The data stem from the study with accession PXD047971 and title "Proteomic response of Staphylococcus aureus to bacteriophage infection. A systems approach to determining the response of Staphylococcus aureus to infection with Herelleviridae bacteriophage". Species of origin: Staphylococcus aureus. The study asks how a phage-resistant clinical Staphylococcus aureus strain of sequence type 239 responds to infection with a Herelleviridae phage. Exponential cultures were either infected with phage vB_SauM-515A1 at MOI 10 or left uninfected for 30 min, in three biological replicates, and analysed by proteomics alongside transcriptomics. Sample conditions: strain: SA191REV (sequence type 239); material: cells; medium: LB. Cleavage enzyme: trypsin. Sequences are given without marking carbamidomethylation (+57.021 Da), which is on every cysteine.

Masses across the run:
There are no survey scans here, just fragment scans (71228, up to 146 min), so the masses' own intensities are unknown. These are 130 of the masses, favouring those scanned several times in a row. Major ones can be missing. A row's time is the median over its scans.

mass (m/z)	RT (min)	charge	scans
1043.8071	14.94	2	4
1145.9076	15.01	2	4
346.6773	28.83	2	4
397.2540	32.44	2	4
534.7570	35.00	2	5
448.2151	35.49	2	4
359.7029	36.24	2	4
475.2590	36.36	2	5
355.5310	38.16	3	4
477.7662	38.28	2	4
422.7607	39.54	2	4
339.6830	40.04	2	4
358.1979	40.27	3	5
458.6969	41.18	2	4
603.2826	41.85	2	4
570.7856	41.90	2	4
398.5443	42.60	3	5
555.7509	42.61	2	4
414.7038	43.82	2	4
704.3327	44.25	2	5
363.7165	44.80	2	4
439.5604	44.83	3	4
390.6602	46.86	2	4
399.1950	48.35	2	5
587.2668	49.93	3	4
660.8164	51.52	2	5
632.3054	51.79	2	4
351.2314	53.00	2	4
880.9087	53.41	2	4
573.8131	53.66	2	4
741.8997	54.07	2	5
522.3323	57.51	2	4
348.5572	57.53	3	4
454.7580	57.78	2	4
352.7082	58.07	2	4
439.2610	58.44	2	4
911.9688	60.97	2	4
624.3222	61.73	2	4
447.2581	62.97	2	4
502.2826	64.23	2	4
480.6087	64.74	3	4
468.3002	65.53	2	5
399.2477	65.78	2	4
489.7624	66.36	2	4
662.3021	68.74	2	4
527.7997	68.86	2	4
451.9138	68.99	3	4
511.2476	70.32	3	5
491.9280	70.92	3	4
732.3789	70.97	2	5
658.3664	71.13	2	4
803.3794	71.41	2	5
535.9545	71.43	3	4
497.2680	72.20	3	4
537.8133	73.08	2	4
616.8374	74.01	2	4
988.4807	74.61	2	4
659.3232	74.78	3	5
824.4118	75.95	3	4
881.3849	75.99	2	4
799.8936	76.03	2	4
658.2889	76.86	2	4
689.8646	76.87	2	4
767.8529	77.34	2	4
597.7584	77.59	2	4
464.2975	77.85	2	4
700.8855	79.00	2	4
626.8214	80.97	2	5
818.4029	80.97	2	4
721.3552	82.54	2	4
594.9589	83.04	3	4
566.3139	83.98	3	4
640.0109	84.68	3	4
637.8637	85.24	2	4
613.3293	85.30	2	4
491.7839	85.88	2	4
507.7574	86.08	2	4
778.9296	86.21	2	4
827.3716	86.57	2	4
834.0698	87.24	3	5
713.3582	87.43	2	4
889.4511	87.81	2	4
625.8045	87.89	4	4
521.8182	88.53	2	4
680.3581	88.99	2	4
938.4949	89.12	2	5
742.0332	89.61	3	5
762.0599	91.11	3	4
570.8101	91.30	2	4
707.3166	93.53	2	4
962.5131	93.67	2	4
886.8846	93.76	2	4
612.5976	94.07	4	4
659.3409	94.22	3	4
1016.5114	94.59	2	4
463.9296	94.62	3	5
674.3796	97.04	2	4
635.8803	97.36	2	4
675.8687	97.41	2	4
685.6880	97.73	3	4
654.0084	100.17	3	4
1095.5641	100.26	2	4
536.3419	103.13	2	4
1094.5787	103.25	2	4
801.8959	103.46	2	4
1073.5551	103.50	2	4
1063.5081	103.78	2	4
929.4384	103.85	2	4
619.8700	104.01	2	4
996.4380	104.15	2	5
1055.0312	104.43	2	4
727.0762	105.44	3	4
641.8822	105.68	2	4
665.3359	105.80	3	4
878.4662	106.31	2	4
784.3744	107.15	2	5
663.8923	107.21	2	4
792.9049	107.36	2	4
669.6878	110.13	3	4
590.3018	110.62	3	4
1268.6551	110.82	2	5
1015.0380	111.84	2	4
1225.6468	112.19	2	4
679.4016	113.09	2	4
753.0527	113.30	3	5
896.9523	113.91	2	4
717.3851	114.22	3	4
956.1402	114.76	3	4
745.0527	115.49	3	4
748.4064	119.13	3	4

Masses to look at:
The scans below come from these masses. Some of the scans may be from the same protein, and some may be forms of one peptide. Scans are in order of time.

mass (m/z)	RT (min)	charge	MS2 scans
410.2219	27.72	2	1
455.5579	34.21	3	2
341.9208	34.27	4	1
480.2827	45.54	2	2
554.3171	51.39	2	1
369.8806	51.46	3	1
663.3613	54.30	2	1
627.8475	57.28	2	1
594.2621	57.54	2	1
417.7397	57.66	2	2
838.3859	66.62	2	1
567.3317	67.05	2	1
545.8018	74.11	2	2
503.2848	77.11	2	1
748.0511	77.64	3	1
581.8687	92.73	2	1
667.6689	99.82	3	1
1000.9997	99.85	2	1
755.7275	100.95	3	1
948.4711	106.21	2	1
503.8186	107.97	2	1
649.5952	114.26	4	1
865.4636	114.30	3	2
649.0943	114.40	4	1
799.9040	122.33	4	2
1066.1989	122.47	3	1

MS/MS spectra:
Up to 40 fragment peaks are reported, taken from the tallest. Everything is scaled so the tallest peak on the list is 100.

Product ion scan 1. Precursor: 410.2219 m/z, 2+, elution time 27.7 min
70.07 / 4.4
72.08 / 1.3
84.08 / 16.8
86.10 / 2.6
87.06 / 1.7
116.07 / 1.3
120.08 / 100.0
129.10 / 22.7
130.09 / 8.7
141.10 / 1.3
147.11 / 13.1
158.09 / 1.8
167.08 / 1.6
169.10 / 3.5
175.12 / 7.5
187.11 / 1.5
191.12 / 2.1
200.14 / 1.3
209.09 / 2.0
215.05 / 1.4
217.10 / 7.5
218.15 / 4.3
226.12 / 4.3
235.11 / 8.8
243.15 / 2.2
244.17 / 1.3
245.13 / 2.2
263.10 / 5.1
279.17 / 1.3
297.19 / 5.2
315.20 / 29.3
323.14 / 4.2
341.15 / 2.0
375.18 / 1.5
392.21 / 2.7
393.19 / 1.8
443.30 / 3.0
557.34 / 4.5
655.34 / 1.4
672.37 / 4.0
Fragment ions: 147.11 y1 +K; 218.15 y2 +A; 315.20 y3 +P; 443.30 y4 +K; 557.34 y5 +N; 279.17 y5^2; 672.37 y6 +D; 263.10 b2 +FD; 129.10 y1-H2O; 130.09 y1-NH3; 200.14 y2-H2O; 297.19 y3-H2O; 655.34 y6-NH3; 235.11 a2; 141.10 int(PA-CO); 169.10 int(PA); 243.15 int(NK); 70.07 immonium P; 84.08 immonium K-NH3; 87.06 immonium N; 120.08 immonium F
Candidates, best first:
1) FDNKPAK 99%

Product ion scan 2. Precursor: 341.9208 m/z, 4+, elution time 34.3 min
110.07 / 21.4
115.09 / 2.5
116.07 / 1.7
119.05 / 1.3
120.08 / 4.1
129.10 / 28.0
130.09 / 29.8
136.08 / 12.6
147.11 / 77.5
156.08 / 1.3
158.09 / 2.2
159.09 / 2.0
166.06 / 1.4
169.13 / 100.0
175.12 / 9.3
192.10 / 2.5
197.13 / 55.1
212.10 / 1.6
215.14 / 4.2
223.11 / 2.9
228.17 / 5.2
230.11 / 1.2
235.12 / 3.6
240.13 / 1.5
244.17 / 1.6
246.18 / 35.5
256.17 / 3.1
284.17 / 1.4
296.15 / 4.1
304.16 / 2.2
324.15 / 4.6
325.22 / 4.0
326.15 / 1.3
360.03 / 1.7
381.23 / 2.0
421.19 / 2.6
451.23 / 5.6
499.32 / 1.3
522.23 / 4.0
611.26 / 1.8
Fragment ions: 147.11 y1 +K; 284.17 y2 +H; 381.23 y3 +P; 324.15 b2 +HW; 129.10 y1-H2O; 130.09 y1-NH3; 296.15 a2; 326.15 int(PNN); 110.07 immonium H; 159.09 immonium W
Candidates, best first:
1) HWPTHPNNPHK 90%

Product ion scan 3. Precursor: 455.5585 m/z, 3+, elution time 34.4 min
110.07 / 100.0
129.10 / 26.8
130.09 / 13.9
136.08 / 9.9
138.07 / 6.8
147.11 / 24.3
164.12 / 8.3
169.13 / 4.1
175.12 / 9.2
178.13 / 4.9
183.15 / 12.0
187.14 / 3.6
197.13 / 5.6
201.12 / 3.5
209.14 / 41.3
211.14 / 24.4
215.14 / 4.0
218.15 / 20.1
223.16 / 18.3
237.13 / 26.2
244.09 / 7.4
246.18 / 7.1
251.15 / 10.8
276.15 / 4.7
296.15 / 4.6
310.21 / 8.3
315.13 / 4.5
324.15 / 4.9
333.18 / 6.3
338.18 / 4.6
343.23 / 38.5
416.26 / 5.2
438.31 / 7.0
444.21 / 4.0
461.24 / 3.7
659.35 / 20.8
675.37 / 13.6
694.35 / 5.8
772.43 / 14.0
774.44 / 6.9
Fragment ions: 147.11 y1 +K; 324.15 b2 +HW; 129.10 y1-H2O; 130.09 y1-NH3; 296.15 a2; 110.07 immonium H
Candidates, best first:
1) HWPTHPNNPHK 60%

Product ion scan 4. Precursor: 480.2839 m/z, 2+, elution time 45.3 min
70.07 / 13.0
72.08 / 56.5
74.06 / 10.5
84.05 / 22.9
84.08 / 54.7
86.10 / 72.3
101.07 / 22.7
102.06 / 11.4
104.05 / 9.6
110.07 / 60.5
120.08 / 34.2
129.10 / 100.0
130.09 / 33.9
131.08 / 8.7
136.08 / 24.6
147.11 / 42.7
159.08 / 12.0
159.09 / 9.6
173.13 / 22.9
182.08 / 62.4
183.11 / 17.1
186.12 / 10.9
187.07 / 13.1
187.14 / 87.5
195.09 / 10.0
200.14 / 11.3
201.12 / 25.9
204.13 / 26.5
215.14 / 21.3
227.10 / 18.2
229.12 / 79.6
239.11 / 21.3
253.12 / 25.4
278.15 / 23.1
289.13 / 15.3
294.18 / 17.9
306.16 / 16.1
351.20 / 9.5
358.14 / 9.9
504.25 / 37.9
Fragment ions: 147.11 y1 +K; 278.15 y2 +M; 504.25 y4 +PE; 215.14 b2 +TL; 129.10 y1-H2O; 130.09 y1-NH3; 74.06 a1; 187.14 a2; 358.14 int(PEM); 70.07 immonium P; 84.05 immonium E-H2O; 84.08 immonium K-NH3; 86.10 immonium L/I; 102.06 immonium E; 104.05 immonium M
Candidates, best first:
1) TLIKPEMK 98%

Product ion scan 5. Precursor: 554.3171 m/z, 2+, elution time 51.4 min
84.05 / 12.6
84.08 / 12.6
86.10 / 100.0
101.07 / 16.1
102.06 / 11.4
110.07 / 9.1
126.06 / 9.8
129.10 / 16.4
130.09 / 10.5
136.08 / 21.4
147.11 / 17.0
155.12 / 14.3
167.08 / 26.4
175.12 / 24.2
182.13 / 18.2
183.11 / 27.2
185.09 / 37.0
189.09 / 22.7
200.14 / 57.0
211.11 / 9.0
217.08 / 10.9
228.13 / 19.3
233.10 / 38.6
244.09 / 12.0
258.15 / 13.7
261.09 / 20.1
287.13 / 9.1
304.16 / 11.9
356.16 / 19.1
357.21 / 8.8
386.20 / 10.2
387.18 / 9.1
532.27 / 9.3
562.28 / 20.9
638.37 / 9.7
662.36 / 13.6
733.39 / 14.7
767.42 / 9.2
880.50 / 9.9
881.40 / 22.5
Fragment ions: 175.12 y1 +R; 638.37 y5; 767.42 y6 +E; 880.50 y7 +L; 228.13 b2 +QV; 211.11 b2-NH3; 101.07 a1; 200.14 a2; 84.05 immonium E-H2O; 86.10 immonium L/I; 102.06 immonium E; 110.07 immonium H
Candidates, best first:
1) QVLEVINHR 99%

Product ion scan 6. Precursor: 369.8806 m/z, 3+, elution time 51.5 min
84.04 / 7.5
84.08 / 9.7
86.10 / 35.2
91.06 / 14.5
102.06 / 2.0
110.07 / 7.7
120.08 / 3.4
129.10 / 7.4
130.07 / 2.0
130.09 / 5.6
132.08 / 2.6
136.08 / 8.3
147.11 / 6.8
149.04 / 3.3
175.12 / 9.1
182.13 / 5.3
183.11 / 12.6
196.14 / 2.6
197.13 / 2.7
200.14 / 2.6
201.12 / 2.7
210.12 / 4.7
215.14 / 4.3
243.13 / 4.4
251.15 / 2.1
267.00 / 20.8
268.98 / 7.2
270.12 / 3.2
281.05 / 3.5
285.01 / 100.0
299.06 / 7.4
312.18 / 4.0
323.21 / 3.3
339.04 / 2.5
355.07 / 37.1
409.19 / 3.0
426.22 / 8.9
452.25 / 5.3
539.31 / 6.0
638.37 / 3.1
Fragment ions: 175.12 y1 +R; 312.18 y2 +H; 426.22 y3 +N; 539.31 y4 +I; 638.37 y5 +V; 409.19 y3-NH3; 210.12 b2-H2O; 323.21 b3-H2O; 452.25 b4-H2O; 200.14 a2; 84.04 immonium E-H2O; 86.10 immonium L/I; 102.06 immonium E; 110.07 immonium H
Candidates, best first:
1) QVLEVINHR 99%

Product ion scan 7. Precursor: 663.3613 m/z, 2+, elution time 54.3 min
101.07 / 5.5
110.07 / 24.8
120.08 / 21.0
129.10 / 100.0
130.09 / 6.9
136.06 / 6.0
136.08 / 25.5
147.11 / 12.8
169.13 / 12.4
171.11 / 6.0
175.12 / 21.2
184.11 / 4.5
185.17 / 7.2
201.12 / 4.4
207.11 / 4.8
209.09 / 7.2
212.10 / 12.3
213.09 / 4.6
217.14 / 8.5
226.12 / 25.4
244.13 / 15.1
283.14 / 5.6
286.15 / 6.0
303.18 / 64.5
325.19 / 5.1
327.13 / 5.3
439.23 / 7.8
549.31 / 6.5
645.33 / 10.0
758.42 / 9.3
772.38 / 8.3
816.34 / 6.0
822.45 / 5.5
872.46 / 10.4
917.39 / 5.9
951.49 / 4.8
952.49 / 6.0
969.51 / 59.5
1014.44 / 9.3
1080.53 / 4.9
Fragment ions: 175.12 y1 +R; 303.18 y2 +Q; 645.33 y5 +NID; 758.42 y6 +L; 872.46 y7 +N; 969.51 y8 +P; 549.31 y9^2 +K; 286.15 y2-NH3; 952.49 y8-NH3; 201.12 a2; 325.19 int(PNL); 439.23 int(PNLN); 101.07 immonium Q
Candidates, best first:
1) LDKPNLNIDQR 99%

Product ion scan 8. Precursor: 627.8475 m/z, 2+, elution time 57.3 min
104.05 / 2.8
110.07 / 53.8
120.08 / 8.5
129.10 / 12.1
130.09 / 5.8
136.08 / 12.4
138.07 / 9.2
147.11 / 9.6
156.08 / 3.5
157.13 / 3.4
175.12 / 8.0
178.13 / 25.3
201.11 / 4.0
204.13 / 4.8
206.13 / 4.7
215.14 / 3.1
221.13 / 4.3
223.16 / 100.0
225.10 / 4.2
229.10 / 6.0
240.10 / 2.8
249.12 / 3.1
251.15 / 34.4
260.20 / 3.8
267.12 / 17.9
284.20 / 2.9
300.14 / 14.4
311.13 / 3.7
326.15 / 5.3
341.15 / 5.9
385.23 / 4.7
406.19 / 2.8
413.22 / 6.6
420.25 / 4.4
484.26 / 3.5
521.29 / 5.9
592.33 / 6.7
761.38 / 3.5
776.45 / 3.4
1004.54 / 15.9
Fragment ions: 147.11 y1 +K; 420.25 y4 +SSV; 521.29 y5 +T; 592.33 y6 +A; 776.45 y8 +AI; 1004.54 y10 +PM; 251.15 b2 +HI; 129.10 y1-H2O; 130.09 y1-NH3; 223.16 a2; 201.11 int(PM-CO); 229.10 int(PM); 300.14 int(PMA); 413.22 int(IPMA); 484.26 int(PMAIA); 104.05 immonium M; 110.07 immonium H
Candidates, best first:
1) HIPMAIATSSVK 99%

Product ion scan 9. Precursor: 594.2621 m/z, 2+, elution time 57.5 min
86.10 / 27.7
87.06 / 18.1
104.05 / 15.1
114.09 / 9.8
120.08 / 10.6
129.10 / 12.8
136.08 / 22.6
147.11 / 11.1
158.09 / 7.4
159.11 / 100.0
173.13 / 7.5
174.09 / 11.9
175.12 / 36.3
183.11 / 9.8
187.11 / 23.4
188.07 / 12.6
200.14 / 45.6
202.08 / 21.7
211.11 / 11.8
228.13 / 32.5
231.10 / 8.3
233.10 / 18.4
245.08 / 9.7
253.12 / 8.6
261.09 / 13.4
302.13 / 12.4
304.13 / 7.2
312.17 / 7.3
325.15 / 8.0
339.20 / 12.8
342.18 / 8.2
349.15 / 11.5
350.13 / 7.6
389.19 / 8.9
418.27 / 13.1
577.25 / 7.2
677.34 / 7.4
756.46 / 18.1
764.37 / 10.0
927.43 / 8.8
Fragment ions: 175.12 y1 +R; 677.34 y6; 764.37 y7 +S; 927.43 y8 +Y; 261.09 b2 +ME; 158.09 y1-NH3; 312.17 y3-NH3; 233.10 a2; 349.15 int(SFN); 87.06 immonium N; 104.05 immonium M; 120.08 immonium F; 136.08 immonium Y
Candidates, best first:
1) MEYSFNSPGR 90%

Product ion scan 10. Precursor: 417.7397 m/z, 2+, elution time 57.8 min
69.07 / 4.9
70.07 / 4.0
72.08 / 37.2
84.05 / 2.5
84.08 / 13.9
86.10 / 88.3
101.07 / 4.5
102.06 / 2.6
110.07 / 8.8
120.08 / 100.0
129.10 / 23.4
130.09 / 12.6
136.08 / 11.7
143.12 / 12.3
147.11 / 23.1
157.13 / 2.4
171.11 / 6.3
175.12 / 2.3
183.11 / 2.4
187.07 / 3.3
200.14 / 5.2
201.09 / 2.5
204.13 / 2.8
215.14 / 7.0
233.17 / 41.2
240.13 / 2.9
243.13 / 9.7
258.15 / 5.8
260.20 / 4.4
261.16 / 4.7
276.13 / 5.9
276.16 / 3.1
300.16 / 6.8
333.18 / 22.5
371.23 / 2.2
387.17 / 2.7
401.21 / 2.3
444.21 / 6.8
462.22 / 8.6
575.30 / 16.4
Fragment ions: 147.11 y1 +K; 260.20 y2 +L; 171.11 b2 +VA; 300.16 b3 +E; 129.10 y1-H2O; 130.09 y1-NH3; 371.23 y3-NH3; 143.12 a2; 201.09 int(AE); 276.13 int(FQ); 72.08 immonium V; 84.05 immonium E-H2O; 84.08 immonium K-NH3; 86.10 immonium L/I; 101.07 immonium Q; 102.06 immonium E; 120.08 immonium F
Candidates, best first:
1) VAEFQLK 80%
2) LEGFLQK 10%
Different peptides fit this precursor.

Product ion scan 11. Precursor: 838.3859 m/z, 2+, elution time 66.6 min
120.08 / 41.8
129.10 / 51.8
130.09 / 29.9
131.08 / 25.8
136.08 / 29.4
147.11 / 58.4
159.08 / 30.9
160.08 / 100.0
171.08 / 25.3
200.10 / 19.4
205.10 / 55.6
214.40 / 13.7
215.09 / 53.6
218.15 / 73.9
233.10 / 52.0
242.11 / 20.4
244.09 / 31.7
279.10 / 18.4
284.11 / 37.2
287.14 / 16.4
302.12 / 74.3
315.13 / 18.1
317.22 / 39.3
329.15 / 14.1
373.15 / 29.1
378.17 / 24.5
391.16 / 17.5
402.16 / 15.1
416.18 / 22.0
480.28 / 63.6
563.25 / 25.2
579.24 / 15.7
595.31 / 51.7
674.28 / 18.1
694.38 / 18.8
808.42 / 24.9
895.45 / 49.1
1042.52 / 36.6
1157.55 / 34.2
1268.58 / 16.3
Fragment ions: 147.11 y1 +K; 218.15 y2 +A; 317.22 y3 +V; 480.28 y4 +Y; 595.31 y5 +D; 694.38 y6 +V; 808.42 y7 +N; 895.45 y8 +S; 1042.52 y9 +F; 1157.55 y10 +D; 233.10 b2 +MT; 391.16 b4 +SA; 129.10 y1-H2O; 130.09 y1-NH3; 1268.58 y11-NH3; 215.09 b2-H2O; 302.12 b3-H2O; 373.15 b4-H2O; 205.10 a2; 131.08 int(SA-CO); 159.08 int(SA); 200.10 int(AQ); 244.09 int(QD); 279.10 int(DY); 287.14 int(SAQ); 315.13 int(AQD); 329.15 int(NVD); 378.17 int(VDY); 402.16 int(SAQD); 416.18 int(SNVD); 120.08 immonium F; 136.08 immonium Y
Candidates, best first:
1) MTSAQDFSNVDYVAK 99%

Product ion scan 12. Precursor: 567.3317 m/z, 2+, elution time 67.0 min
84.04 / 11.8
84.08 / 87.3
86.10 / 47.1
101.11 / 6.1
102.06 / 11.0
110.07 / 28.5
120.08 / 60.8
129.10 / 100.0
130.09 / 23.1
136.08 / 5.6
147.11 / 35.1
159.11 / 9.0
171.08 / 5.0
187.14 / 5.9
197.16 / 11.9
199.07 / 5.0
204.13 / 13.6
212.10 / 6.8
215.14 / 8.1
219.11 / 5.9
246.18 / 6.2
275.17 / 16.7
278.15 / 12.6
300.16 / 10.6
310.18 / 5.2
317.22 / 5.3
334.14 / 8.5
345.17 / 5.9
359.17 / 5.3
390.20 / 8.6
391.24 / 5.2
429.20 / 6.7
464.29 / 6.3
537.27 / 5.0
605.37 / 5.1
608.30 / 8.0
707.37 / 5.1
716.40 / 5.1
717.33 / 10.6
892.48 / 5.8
Fragment ions: 147.11 y1 +K; 246.18 y2 +V; 317.22 y3 +A; 464.29 y4 +F; 892.48 y8; 129.10 y1-H2O; 130.09 y1-NH3; 101.11 a1; 300.16 int(IDA); 390.20 int(IEF); 429.20 int(DAIE); 84.04 immonium E-H2O; 84.08 immonium K-NH3; 86.10 immonium L/I; 102.06 immonium E; 120.08 immonium F
Candidates, best first:
1) KIDAIEFAVK 99%

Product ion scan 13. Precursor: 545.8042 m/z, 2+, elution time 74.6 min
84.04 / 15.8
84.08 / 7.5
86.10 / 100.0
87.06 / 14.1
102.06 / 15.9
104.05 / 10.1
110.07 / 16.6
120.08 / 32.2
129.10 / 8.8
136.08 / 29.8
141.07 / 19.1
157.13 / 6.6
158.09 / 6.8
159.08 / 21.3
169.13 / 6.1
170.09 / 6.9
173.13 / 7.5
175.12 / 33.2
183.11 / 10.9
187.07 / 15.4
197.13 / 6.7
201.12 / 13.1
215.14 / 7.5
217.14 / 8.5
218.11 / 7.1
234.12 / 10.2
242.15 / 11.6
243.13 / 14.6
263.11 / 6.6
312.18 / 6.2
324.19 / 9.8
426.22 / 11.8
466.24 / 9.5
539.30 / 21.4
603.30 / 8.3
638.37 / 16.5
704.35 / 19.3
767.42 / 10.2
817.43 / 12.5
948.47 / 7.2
Against scan 5, this peptide measures about 17.03 Da lighter. The peaks in common include that scan's y1, y5 and y6.
Fragment ions: 175.12 y1 +R; 312.18 y2 +H; 426.22 y3 +N; 539.30 y4 +I; 638.37 y5 +V; 767.42 y6 +E; 324.19 b3 +(pyro)-QVL; 158.09 y1-NH3; 84.04 a1; 183.11 a2; 215.14 int(LE-CO); 243.13 int(LE); 86.10 immonium L/I; 87.06 immonium N; 102.06 immonium E; 110.07 immonium H
Candidates, best first:
1) (pyro)-QVLEVINHR 99%
Likely also present: GENFGALMITHYQR (3+, m/z 546.27): 187.07 b2; 466.24 y3; 603.30 y4; 704.35 y5; 817.43 y6; 948.47 y7

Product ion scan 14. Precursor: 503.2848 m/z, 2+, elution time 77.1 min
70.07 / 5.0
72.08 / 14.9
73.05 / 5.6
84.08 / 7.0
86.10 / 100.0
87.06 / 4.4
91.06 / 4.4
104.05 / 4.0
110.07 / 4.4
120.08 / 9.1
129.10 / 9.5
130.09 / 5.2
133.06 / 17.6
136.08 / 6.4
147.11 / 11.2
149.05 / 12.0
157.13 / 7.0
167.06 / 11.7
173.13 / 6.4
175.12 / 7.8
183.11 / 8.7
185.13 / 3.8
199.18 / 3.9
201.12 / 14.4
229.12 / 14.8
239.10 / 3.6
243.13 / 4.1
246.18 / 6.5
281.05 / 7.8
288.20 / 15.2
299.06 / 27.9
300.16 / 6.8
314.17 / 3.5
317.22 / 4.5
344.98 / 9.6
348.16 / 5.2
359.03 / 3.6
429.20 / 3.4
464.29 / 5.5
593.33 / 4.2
Compared with scan 12, this peptide measures about 128.09 Da lighter. The peaks in common include scan 12's y1, y2, y3 and y4.
Fragment ions: 147.11 y1 +K; 246.18 y2 +V; 317.22 y3 +A; 464.29 y4 +F; 593.33 y5 +E; 229.12 b2 +ID; 300.16 b3 +A; 129.10 y1-H2O; 130.09 y1-NH3; 201.12 a2; 157.13 int(AI-CO); 185.13 int(AI); 243.13 int(IE); 314.17 int(AIE); 348.16 int(EFA); 429.20 int(DAIE); 72.08 immonium V; 84.08 immonium K-NH3; 86.10 immonium L/I; 120.08 immonium F
Candidates, best first:
1) IDAIEFAVK 99%

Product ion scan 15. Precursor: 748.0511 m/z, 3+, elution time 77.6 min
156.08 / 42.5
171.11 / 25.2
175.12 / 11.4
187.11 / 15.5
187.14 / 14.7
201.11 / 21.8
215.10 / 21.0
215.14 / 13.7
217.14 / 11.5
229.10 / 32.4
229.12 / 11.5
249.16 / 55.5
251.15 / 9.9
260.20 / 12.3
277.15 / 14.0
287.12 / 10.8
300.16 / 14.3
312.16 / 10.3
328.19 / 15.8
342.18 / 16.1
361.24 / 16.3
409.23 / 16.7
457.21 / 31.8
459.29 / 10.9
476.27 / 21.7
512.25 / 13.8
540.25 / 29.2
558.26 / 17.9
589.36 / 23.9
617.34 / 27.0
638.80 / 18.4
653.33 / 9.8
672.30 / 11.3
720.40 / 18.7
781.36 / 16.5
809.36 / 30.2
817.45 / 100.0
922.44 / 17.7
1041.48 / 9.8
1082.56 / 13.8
Fragment ions: 260.20 y2 +IK; 361.24 y3 +T; 476.27 y4 +D; 589.36 y5 +I; 720.40 y6 +M; 817.45 y7 +P; 409.23 y7^2; 277.15 b2 +LY; 672.30 b5 +EEH; 809.36 b6 +H; 922.44 b7 +L; 512.25 b8^2 +T; 249.16 a2; 781.36 a6; 187.14 int(LT-CO); 201.11 int(PM-CO); 215.14 int(LT); 229.10 int(PM); 229.12 int(ID); 251.15 int(HL); 342.18 int(LPM); 457.21 int(PMID); 558.26 int(PMIDT)
Candidates, best first:
1) LYEEHHLTSTTLPMIDTIK 99%

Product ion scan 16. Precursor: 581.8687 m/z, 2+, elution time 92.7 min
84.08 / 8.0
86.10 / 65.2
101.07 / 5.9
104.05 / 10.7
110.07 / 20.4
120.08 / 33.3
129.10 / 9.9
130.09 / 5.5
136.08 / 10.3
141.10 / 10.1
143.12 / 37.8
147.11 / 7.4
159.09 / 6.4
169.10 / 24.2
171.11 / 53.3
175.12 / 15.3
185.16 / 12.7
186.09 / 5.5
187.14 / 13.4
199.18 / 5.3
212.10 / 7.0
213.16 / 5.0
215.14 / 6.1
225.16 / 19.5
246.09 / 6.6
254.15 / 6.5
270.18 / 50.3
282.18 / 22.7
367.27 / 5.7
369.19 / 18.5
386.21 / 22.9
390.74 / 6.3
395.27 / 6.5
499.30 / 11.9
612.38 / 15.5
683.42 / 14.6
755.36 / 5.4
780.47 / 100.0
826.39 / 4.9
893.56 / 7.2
Fragment ions: 175.12 y1 +R; 386.21 y3 +PN; 499.30 y4 +I; 612.38 y5 +I; 683.42 y6 +A; 780.47 y7 +P; 390.74 y7^2; 893.56 y8 +L; 171.11 b2 +GL; 270.18 b3 +V; 369.19 y3-NH3; 143.12 a2; 141.10 int(PA-CO); 169.10 int(PA); 185.16 int(LV-CO); 212.10 int(PN); 213.16 int(LV); 282.18 int(LPA); 395.27 int(LPAI); 86.10 immonium L/I
Candidates, best first:
1) GLVLPAIIPNR 99%

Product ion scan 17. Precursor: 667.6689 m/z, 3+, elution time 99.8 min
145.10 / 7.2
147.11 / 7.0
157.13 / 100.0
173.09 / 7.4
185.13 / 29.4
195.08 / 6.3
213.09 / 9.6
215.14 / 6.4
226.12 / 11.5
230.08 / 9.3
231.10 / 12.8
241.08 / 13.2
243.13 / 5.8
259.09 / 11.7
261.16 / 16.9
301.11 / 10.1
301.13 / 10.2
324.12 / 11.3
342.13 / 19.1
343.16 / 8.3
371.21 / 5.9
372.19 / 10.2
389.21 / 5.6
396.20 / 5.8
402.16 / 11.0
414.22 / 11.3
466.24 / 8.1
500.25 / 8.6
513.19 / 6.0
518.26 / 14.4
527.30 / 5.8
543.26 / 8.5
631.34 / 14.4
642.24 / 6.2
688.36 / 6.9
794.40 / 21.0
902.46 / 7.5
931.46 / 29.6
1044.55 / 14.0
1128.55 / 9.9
Fragment ions: 147.11 y1 +K; 261.16 y2 +N; 389.21 y3 +Q; 518.26 y4 +E; 631.34 y5 +I; 794.40 y6 +Y; 931.46 y7 +H; 466.24 y7^2; 1044.55 y8 +I; 185.13 b2 +AI; 371.21 y3-H2O; 372.19 y3-NH3; 500.25 y4-H2O; 157.13 a2; 145.10 int(TA-CO); 173.09 int(TA); 213.09 int(ET-H2O); 215.14 int(IE-CO); 230.08 int(ND); 231.10 int(ET); 241.08 int(EE-H2O); 243.13 int(IE); 259.09 int(EE); 301.11 int(AND); 301.13 int(HY); 343.16 int(NDI); 402.16 int(TAND); 414.22 int(IHY); 527.30 int(IIHY); 543.26 int(HYIE)
Candidates, best first:
1) AIEETANDIIHYIEQNK 99%

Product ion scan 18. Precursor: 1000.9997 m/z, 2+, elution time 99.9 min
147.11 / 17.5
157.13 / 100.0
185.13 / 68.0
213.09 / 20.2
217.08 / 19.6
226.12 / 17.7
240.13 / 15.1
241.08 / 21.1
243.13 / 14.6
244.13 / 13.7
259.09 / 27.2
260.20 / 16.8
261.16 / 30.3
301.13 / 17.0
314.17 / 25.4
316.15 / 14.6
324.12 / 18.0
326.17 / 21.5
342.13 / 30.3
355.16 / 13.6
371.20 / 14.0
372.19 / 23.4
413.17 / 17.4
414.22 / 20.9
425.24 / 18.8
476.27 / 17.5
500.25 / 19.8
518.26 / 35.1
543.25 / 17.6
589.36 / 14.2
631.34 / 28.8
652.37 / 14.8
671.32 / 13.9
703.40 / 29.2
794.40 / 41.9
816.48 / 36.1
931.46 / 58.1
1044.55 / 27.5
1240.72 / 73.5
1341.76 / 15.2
Same neutral mass as scan 17, in a different charge state and at about the same time. Recurring here: scan 17's b2, y1, y2, y4, y5, y6, y7 and y8.
Fragment ions: 147.11 y1 +K; 261.16 y2 +N; 518.26 y4 +EQ; 631.34 y5 +I; 794.40 y6 +Y; 931.46 y7 +H; 1044.55 y8 +I; 185.13 b2 +AI; 314.17 b3 +E; 244.13 y2-NH3; 371.20 y3-H2O; 372.19 y3-NH3; 500.25 y4-H2O; 157.13 a2; 241.08 int(EE-H2O); 243.13 int(IE); 259.09 int(EE); 301.13 int(HY); 414.22 int(IHY); 543.25 int(HYIE)
Candidates, best first:
1) AIEETANDIIHYIEQNK 99%

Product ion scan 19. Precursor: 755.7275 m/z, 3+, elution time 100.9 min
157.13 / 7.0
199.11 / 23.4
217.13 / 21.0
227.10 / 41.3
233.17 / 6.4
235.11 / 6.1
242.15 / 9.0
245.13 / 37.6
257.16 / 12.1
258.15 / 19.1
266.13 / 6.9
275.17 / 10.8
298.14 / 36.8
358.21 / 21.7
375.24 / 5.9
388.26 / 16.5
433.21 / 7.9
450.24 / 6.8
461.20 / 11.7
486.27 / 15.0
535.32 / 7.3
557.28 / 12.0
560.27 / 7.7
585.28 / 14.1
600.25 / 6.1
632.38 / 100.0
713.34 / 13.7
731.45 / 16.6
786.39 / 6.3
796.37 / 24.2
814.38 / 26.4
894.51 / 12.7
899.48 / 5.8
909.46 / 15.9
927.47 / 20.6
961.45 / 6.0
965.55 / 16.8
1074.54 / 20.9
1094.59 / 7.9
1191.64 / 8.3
Fragment ions: 275.17 y2 +QK; 388.26 y3 +L; 535.32 y4 +F; 632.38 y5 +P; 731.45 y6 +V; 894.51 y7 +Y; 965.55 y8 +A; 1094.59 y9 +E; 1191.64 y10 +P; 585.28 b5; 713.34 b6 +Q; 814.38 b7 +T; 927.47 b8 +I; 1074.54 b9 +F; 258.15 y2-NH3; 796.37 b7-H2O; 909.46 b8-H2O; 257.16 a3; 557.28 a5; 786.39 a7; 899.48 a8; 199.11 int(PE-CO); 217.13 int(FP-CO); 227.10 int(PE); 235.11 int(AY); 242.15 int(LQ); 245.13 int(FP); 266.13 int(HQ); 298.14 int(PEA); 358.21 int(IFP); 461.20 int(PEAY); 486.27 int(PFLQ); 560.27 int(PEAYV)
Candidates, best first:
1) LGNYHQTIFPEAYVPFLQK 99%

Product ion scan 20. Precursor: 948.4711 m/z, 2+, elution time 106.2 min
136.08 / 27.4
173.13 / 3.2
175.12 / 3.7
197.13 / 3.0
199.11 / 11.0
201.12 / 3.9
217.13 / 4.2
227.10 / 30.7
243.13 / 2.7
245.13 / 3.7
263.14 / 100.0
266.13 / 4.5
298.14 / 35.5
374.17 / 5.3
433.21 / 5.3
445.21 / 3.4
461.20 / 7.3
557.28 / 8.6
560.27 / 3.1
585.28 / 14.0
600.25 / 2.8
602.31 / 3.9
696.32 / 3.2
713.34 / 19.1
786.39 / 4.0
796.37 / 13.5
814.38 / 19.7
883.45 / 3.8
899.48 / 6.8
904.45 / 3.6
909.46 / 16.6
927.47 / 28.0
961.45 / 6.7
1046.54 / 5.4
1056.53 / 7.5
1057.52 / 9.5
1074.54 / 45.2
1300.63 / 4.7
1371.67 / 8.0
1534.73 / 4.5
Against scan 19, this peptide measures about 369.23 Da lighter. Shared peaks include scan 19's b5, b6, b7, b8 and b9. Moved by the same mass: scan 19's y5 to 263.14 (y2 here).
Fragment ions: 263.14 y2 +PF; 585.28 b5; 713.34 b6 +Q; 814.38 b7 +T; 927.47 b8 +I; 1074.54 b9 +F; 1300.63 b11 +PE; 1371.67 b12 +A; 1534.73 b13 +Y; 245.13 y2-H2O; 696.32 b6-NH3; 796.37 b7-H2O; 909.46 b8-H2O; 1056.53 b9-H2O; 1057.52 b9-NH3; 557.28 a5; 786.39 a7; 899.48 a8; 1046.54 a9; 197.13 int(VP); 199.11 int(PE-CO); 227.10 int(PE); 266.13 int(HQ); 298.14 int(PEA); 374.17 int(FPE); 445.21 int(FPEA); 461.20 int(PEAY); 560.27 int(PEAYV); 136.08 immonium Y
Candidates, best first:
1) LGNYHQTIFPEAYVPF 99%

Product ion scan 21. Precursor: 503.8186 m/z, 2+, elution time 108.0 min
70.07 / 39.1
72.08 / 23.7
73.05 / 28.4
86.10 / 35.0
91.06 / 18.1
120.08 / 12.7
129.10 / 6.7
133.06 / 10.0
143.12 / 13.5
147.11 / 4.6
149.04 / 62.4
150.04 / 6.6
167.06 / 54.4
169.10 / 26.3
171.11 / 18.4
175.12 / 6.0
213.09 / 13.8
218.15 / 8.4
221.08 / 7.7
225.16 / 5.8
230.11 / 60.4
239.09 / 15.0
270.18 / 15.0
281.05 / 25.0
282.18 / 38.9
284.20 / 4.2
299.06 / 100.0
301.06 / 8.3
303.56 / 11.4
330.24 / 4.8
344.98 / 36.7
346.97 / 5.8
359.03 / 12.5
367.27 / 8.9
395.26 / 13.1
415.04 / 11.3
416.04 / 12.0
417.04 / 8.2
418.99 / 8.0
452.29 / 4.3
Fragment ions: 133.06 y1 +N; 230.11 y2 +P; 171.11 b2 +GL; 270.18 b3 +V; 213.09 y2-NH3; 143.12 a2; 282.18 int(LPA); 395.26 int(LPAI); 70.07 immonium P; 72.08 immonium V; 86.10 immonium L/I
Candidates, best first:
1) GLVLPAIIPN 35%

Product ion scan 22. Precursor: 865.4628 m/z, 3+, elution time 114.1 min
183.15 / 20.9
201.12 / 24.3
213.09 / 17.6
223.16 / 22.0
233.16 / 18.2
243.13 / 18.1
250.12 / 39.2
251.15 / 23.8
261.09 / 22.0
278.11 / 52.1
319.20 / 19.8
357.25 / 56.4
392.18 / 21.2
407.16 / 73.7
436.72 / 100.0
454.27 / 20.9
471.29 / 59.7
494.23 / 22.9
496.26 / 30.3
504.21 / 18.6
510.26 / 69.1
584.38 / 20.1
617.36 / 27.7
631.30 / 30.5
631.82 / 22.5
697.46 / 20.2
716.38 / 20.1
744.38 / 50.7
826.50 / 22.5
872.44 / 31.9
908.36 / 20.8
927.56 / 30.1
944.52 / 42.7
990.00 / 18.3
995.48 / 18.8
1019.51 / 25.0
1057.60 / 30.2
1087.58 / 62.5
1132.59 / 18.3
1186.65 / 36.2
Fragment ions: 319.20 y3 +TAK; 617.36 y6 +NAL; 944.52 y9 +NNV; 1057.60 y10 +I; 251.15 b2 +HL; 494.23 b4 +QD; 631.30 b5 +H; 744.38 b6 +I; 872.44 b7 +Q; 436.72 b7^2; 1019.51 b8 +F; 510.26 b8^2; 1132.59 b9 +L; 201.12 y2-NH3; 1186.65 y11-H2O; 223.16 a2; 243.13 int(LE)
Candidates, best first:
1) HLQDHIQFLEQFINNVNALTAK isolated at M+1 90%

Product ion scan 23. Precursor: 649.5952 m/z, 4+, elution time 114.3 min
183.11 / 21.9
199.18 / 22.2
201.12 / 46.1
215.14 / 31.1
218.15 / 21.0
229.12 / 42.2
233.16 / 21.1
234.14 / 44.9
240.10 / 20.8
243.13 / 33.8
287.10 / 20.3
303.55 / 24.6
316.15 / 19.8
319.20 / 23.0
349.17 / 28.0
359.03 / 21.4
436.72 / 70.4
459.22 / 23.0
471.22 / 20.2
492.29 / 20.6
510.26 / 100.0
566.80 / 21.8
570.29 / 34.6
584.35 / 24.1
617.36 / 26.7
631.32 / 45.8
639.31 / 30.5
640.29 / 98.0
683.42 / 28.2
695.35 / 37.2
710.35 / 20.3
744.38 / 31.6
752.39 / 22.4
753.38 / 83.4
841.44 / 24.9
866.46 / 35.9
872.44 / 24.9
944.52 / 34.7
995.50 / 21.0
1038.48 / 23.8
Fragment ions: 218.15 y2 +AK; 319.20 y3 +T; 617.36 y6 +NAL; 944.52 y9 +NNV; 316.15 b5^2; 744.38 b6 +I; 872.44 b7 +Q; 436.72 b7^2; 510.26 b8^2 +F; 566.80 b9^2 +L; 631.32 b10^2 +E; 695.35 b11^2 +Q; 201.12 y2-NH3
Candidates, best first:
1) HLQDHIQFLEQFINNVNALTAK isolated at M+2 99%

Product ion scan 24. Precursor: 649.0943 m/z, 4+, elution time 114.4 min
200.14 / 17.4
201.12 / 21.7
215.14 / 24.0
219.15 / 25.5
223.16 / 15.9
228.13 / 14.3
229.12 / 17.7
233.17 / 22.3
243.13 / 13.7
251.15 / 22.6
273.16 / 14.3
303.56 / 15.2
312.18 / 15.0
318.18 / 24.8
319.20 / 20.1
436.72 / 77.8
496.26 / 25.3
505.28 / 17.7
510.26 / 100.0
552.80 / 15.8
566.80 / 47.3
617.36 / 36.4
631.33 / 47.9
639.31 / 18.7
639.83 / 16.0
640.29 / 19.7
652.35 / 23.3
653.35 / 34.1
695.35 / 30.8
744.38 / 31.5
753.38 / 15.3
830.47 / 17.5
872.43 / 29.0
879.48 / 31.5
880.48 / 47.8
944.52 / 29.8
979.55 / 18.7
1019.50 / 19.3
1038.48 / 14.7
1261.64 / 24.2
Fragment ions: 319.20 y3 +TAK; 617.36 y6 +NAL; 830.47 y8 +NV; 944.52 y9 +N; 251.15 b2 +HL; 744.38 b6; 872.43 b7 +Q; 436.72 b7^2; 1019.50 b8 +F; 510.26 b8^2; 566.80 b9^2 +L; 1261.64 b10 +E; 631.33 b10^2; 695.35 b11^2 +Q; 200.14 y2-H2O; 201.12 y2-NH3; 223.16 a2; 215.14 int(LT); 228.13 int(IN); 243.13 int(LE)
Candidates, best first:
1) HLQDHIQFLEQFINNVNALTAK 99%
Likely also present: GIFVNIFGGIMK (2+, m/z 648.36): 318.18 b3; 505.28 y5; 652.35 y6; 879.48 y8

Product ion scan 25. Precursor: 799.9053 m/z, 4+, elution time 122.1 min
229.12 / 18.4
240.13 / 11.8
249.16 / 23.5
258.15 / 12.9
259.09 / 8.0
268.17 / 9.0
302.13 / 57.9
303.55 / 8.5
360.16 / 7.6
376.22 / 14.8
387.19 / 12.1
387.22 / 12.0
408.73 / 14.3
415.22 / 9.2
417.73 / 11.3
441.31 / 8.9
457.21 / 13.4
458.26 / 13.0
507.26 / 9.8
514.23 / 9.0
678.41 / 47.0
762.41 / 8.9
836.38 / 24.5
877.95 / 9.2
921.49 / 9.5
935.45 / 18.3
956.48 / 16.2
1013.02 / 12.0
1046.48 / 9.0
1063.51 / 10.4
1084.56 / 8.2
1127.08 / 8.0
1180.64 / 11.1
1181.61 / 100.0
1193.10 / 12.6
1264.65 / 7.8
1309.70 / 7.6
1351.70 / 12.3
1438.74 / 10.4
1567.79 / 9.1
Fragment ions: 678.41 y6; 921.49 y8 +NE; 1084.56 y9 +Y; 1181.61 y10 +P; 1309.70 y11 +K; 1438.74 y12 +E; 1567.79 y13 +E; 956.48 y17^2; 1013.02 y18^2 +L; 1127.08 y20^2 +DL; 302.13 b3 +SVD; 415.22 b4 +I; 387.22 a4; 229.12 int(DI); 240.13 int(EK-H2O); 258.15 int(EK); 259.09 int(EE); 268.17 int(GPL); 360.16 int(DIM); 387.19 int(EEK); 457.21 int(PLMD)
Candidates, best first:
1) SVDIMGPLMDLLSASVEEKPYNEPGIVHR 90%

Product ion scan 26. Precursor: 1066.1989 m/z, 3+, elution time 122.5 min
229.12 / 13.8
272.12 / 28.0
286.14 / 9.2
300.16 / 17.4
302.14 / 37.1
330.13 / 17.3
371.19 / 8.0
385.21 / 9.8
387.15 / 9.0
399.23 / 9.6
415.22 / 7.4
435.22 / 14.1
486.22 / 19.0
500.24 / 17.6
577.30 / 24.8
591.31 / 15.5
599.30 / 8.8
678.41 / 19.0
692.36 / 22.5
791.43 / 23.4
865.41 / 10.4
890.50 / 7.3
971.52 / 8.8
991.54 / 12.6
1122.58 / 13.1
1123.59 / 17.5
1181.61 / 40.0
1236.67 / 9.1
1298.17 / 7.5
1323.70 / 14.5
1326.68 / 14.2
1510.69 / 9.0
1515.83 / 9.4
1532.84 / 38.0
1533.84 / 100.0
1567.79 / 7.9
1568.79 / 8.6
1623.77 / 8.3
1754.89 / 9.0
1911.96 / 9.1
The same neutral mass as scan 25, at another charge and at about the same time. Recurring here: scan 25's b3, b4, y6, y10 and y13.
Fragment ions: 678.41 y6; 1181.61 y10; 591.31 y10^2; 1567.79 y13 +EEK; 1911.96 y17; 302.14 b3 +SVD; 415.22 b4 +I; 1568.79 y13 13C
Candidates, best first:
1) SVDIMGPLMDLLSASVEEKPYNEPGIVHR 60%

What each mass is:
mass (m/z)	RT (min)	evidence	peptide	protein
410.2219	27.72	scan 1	FDNKPAK	Peptidase C39-like domain-containing protein (A0A6G4QMS0)
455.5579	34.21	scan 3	HWPTHPNNPHK (uncertain)	Peptidase C39-like domain-containing protein (A0A6G4QMS0), if the peptide is right
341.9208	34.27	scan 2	HWPTHPNNPHK	Peptidase C39-like domain-containing protein (A0A6G4QMS0)
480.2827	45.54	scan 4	TLIKPEMK	Putative pyruvate, phosphate dikinase regulatory protein (O05337) (or a close relative)
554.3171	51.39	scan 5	QVLEVINHR	tcaR
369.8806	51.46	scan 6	QVLEVINHR	tcaR
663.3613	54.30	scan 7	LDKPNLNIDQR	tcaR
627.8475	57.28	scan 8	HIPMAIATSSVK	HAD family hydrolase (A0AAW4Y783)
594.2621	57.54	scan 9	MEYSFNSPGR	Peptidase C39-like domain-containing protein (A0A6G4QMS0)
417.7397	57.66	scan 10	VAEFQLK (uncertain)	Putative pyruvate, phosphate dikinase regulatory protein (O05337) (or a close relative), if the peptide is right
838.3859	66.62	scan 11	MTSAQDFSNVDYVAK	HAD family hydrolase (A0AAW4Y783)
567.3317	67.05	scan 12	KIDAIEFAVK	Putative pyruvate, phosphate dikinase regulatory protein (O05337) (or a close relative)
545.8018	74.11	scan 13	(pyro)-QVLEVINHR	tcaR
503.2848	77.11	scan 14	IDAIEFAVK	Putative pyruvate, phosphate dikinase regulatory protein (O05337) (or a close relative)
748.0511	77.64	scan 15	LYEEHHLTSTTLPMIDTIK	HAD family hydrolase (A0AAW4Y783)
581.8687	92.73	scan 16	GLVLPAIIPNR	Peptidase C39-like domain-containing protein (A0A6G4QMS0)
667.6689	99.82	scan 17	AIEETANDIIHYIEQNK	Putative pyruvate, phosphate dikinase regulatory protein (O05337) (or a close relative)
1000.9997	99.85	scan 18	AIEETANDIIHYIEQNK	Putative pyruvate, phosphate dikinase regulatory protein (O05337) (or a close relative)
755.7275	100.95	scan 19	LGNYHQTIFPEAYVPFLQK	Peptidase C39-like domain-containing protein (A0A6G4QMS0)
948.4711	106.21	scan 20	LGNYHQTIFPEAYVPF	Peptidase C39-like domain-containing protein (A0A6G4QMS0)
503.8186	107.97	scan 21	GLVLPAIIPN (only a guess)	Peptidase C39-like domain-containing protein (A0A6G4QMS0), if the peptide is right
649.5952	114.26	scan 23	HLQDHIQFLEQFINNVNALTAK isolated at M+2	tcaR
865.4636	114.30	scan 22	HLQDHIQFLEQFINNVNALTAK isolated at M+1	tcaR
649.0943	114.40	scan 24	HLQDHIQFLEQFINNVNALTAK	tcaR
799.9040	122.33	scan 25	SVDIMGPLMDLLSASVEEKPYNEPGIVHR	Putative pyruvate, phosphate dikinase regulatory protein (O05337) (or a close relative)
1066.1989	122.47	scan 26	SVDIMGPLMDLLSASVEEKPYNEPGIVHR (uncertain)	Putative pyruvate, phosphate dikinase regulatory protein (O05337) (or a close relative), if the peptide is right

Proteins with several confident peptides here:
- Scans 1, 2, 9, 16, 19 and 20: 6 peptides of Peptidase C39-like domain-containing protein (G0X55_07130, A0A6G4QMS0). These scans cover residues 47-57, 68-86, 130-136, 169-179 and 190-199 of its 220 residues. Scans 3 and 21 may belong here too.
- Scans 4, 12, 14, 17, 18 and 25: 5 peptides of Putative pyruvate, phosphate dikinase regulatory protein (O05337). These scans cover residues 66-73, 87-115, 123-132 and 251-267 of its 269 residues. Each could also come from a close relative. Scans 10 and 26 may belong here too.
- Scans 5, 6, 7, 13, 22, 23 and 24: 3 peptides of TcaR transcription regulator (tcaR, A0A0H3K0T0). These scans cover residues 4-25, 83-93 and 135-143 of its 151 residues.
- Scans 8, 11 and 15: 3 peptides of HAD family hydrolase (LB359_06770, A0AAW4Y783). These scans cover residues 68-86, 96-107 and 183-197 of its 211 residues.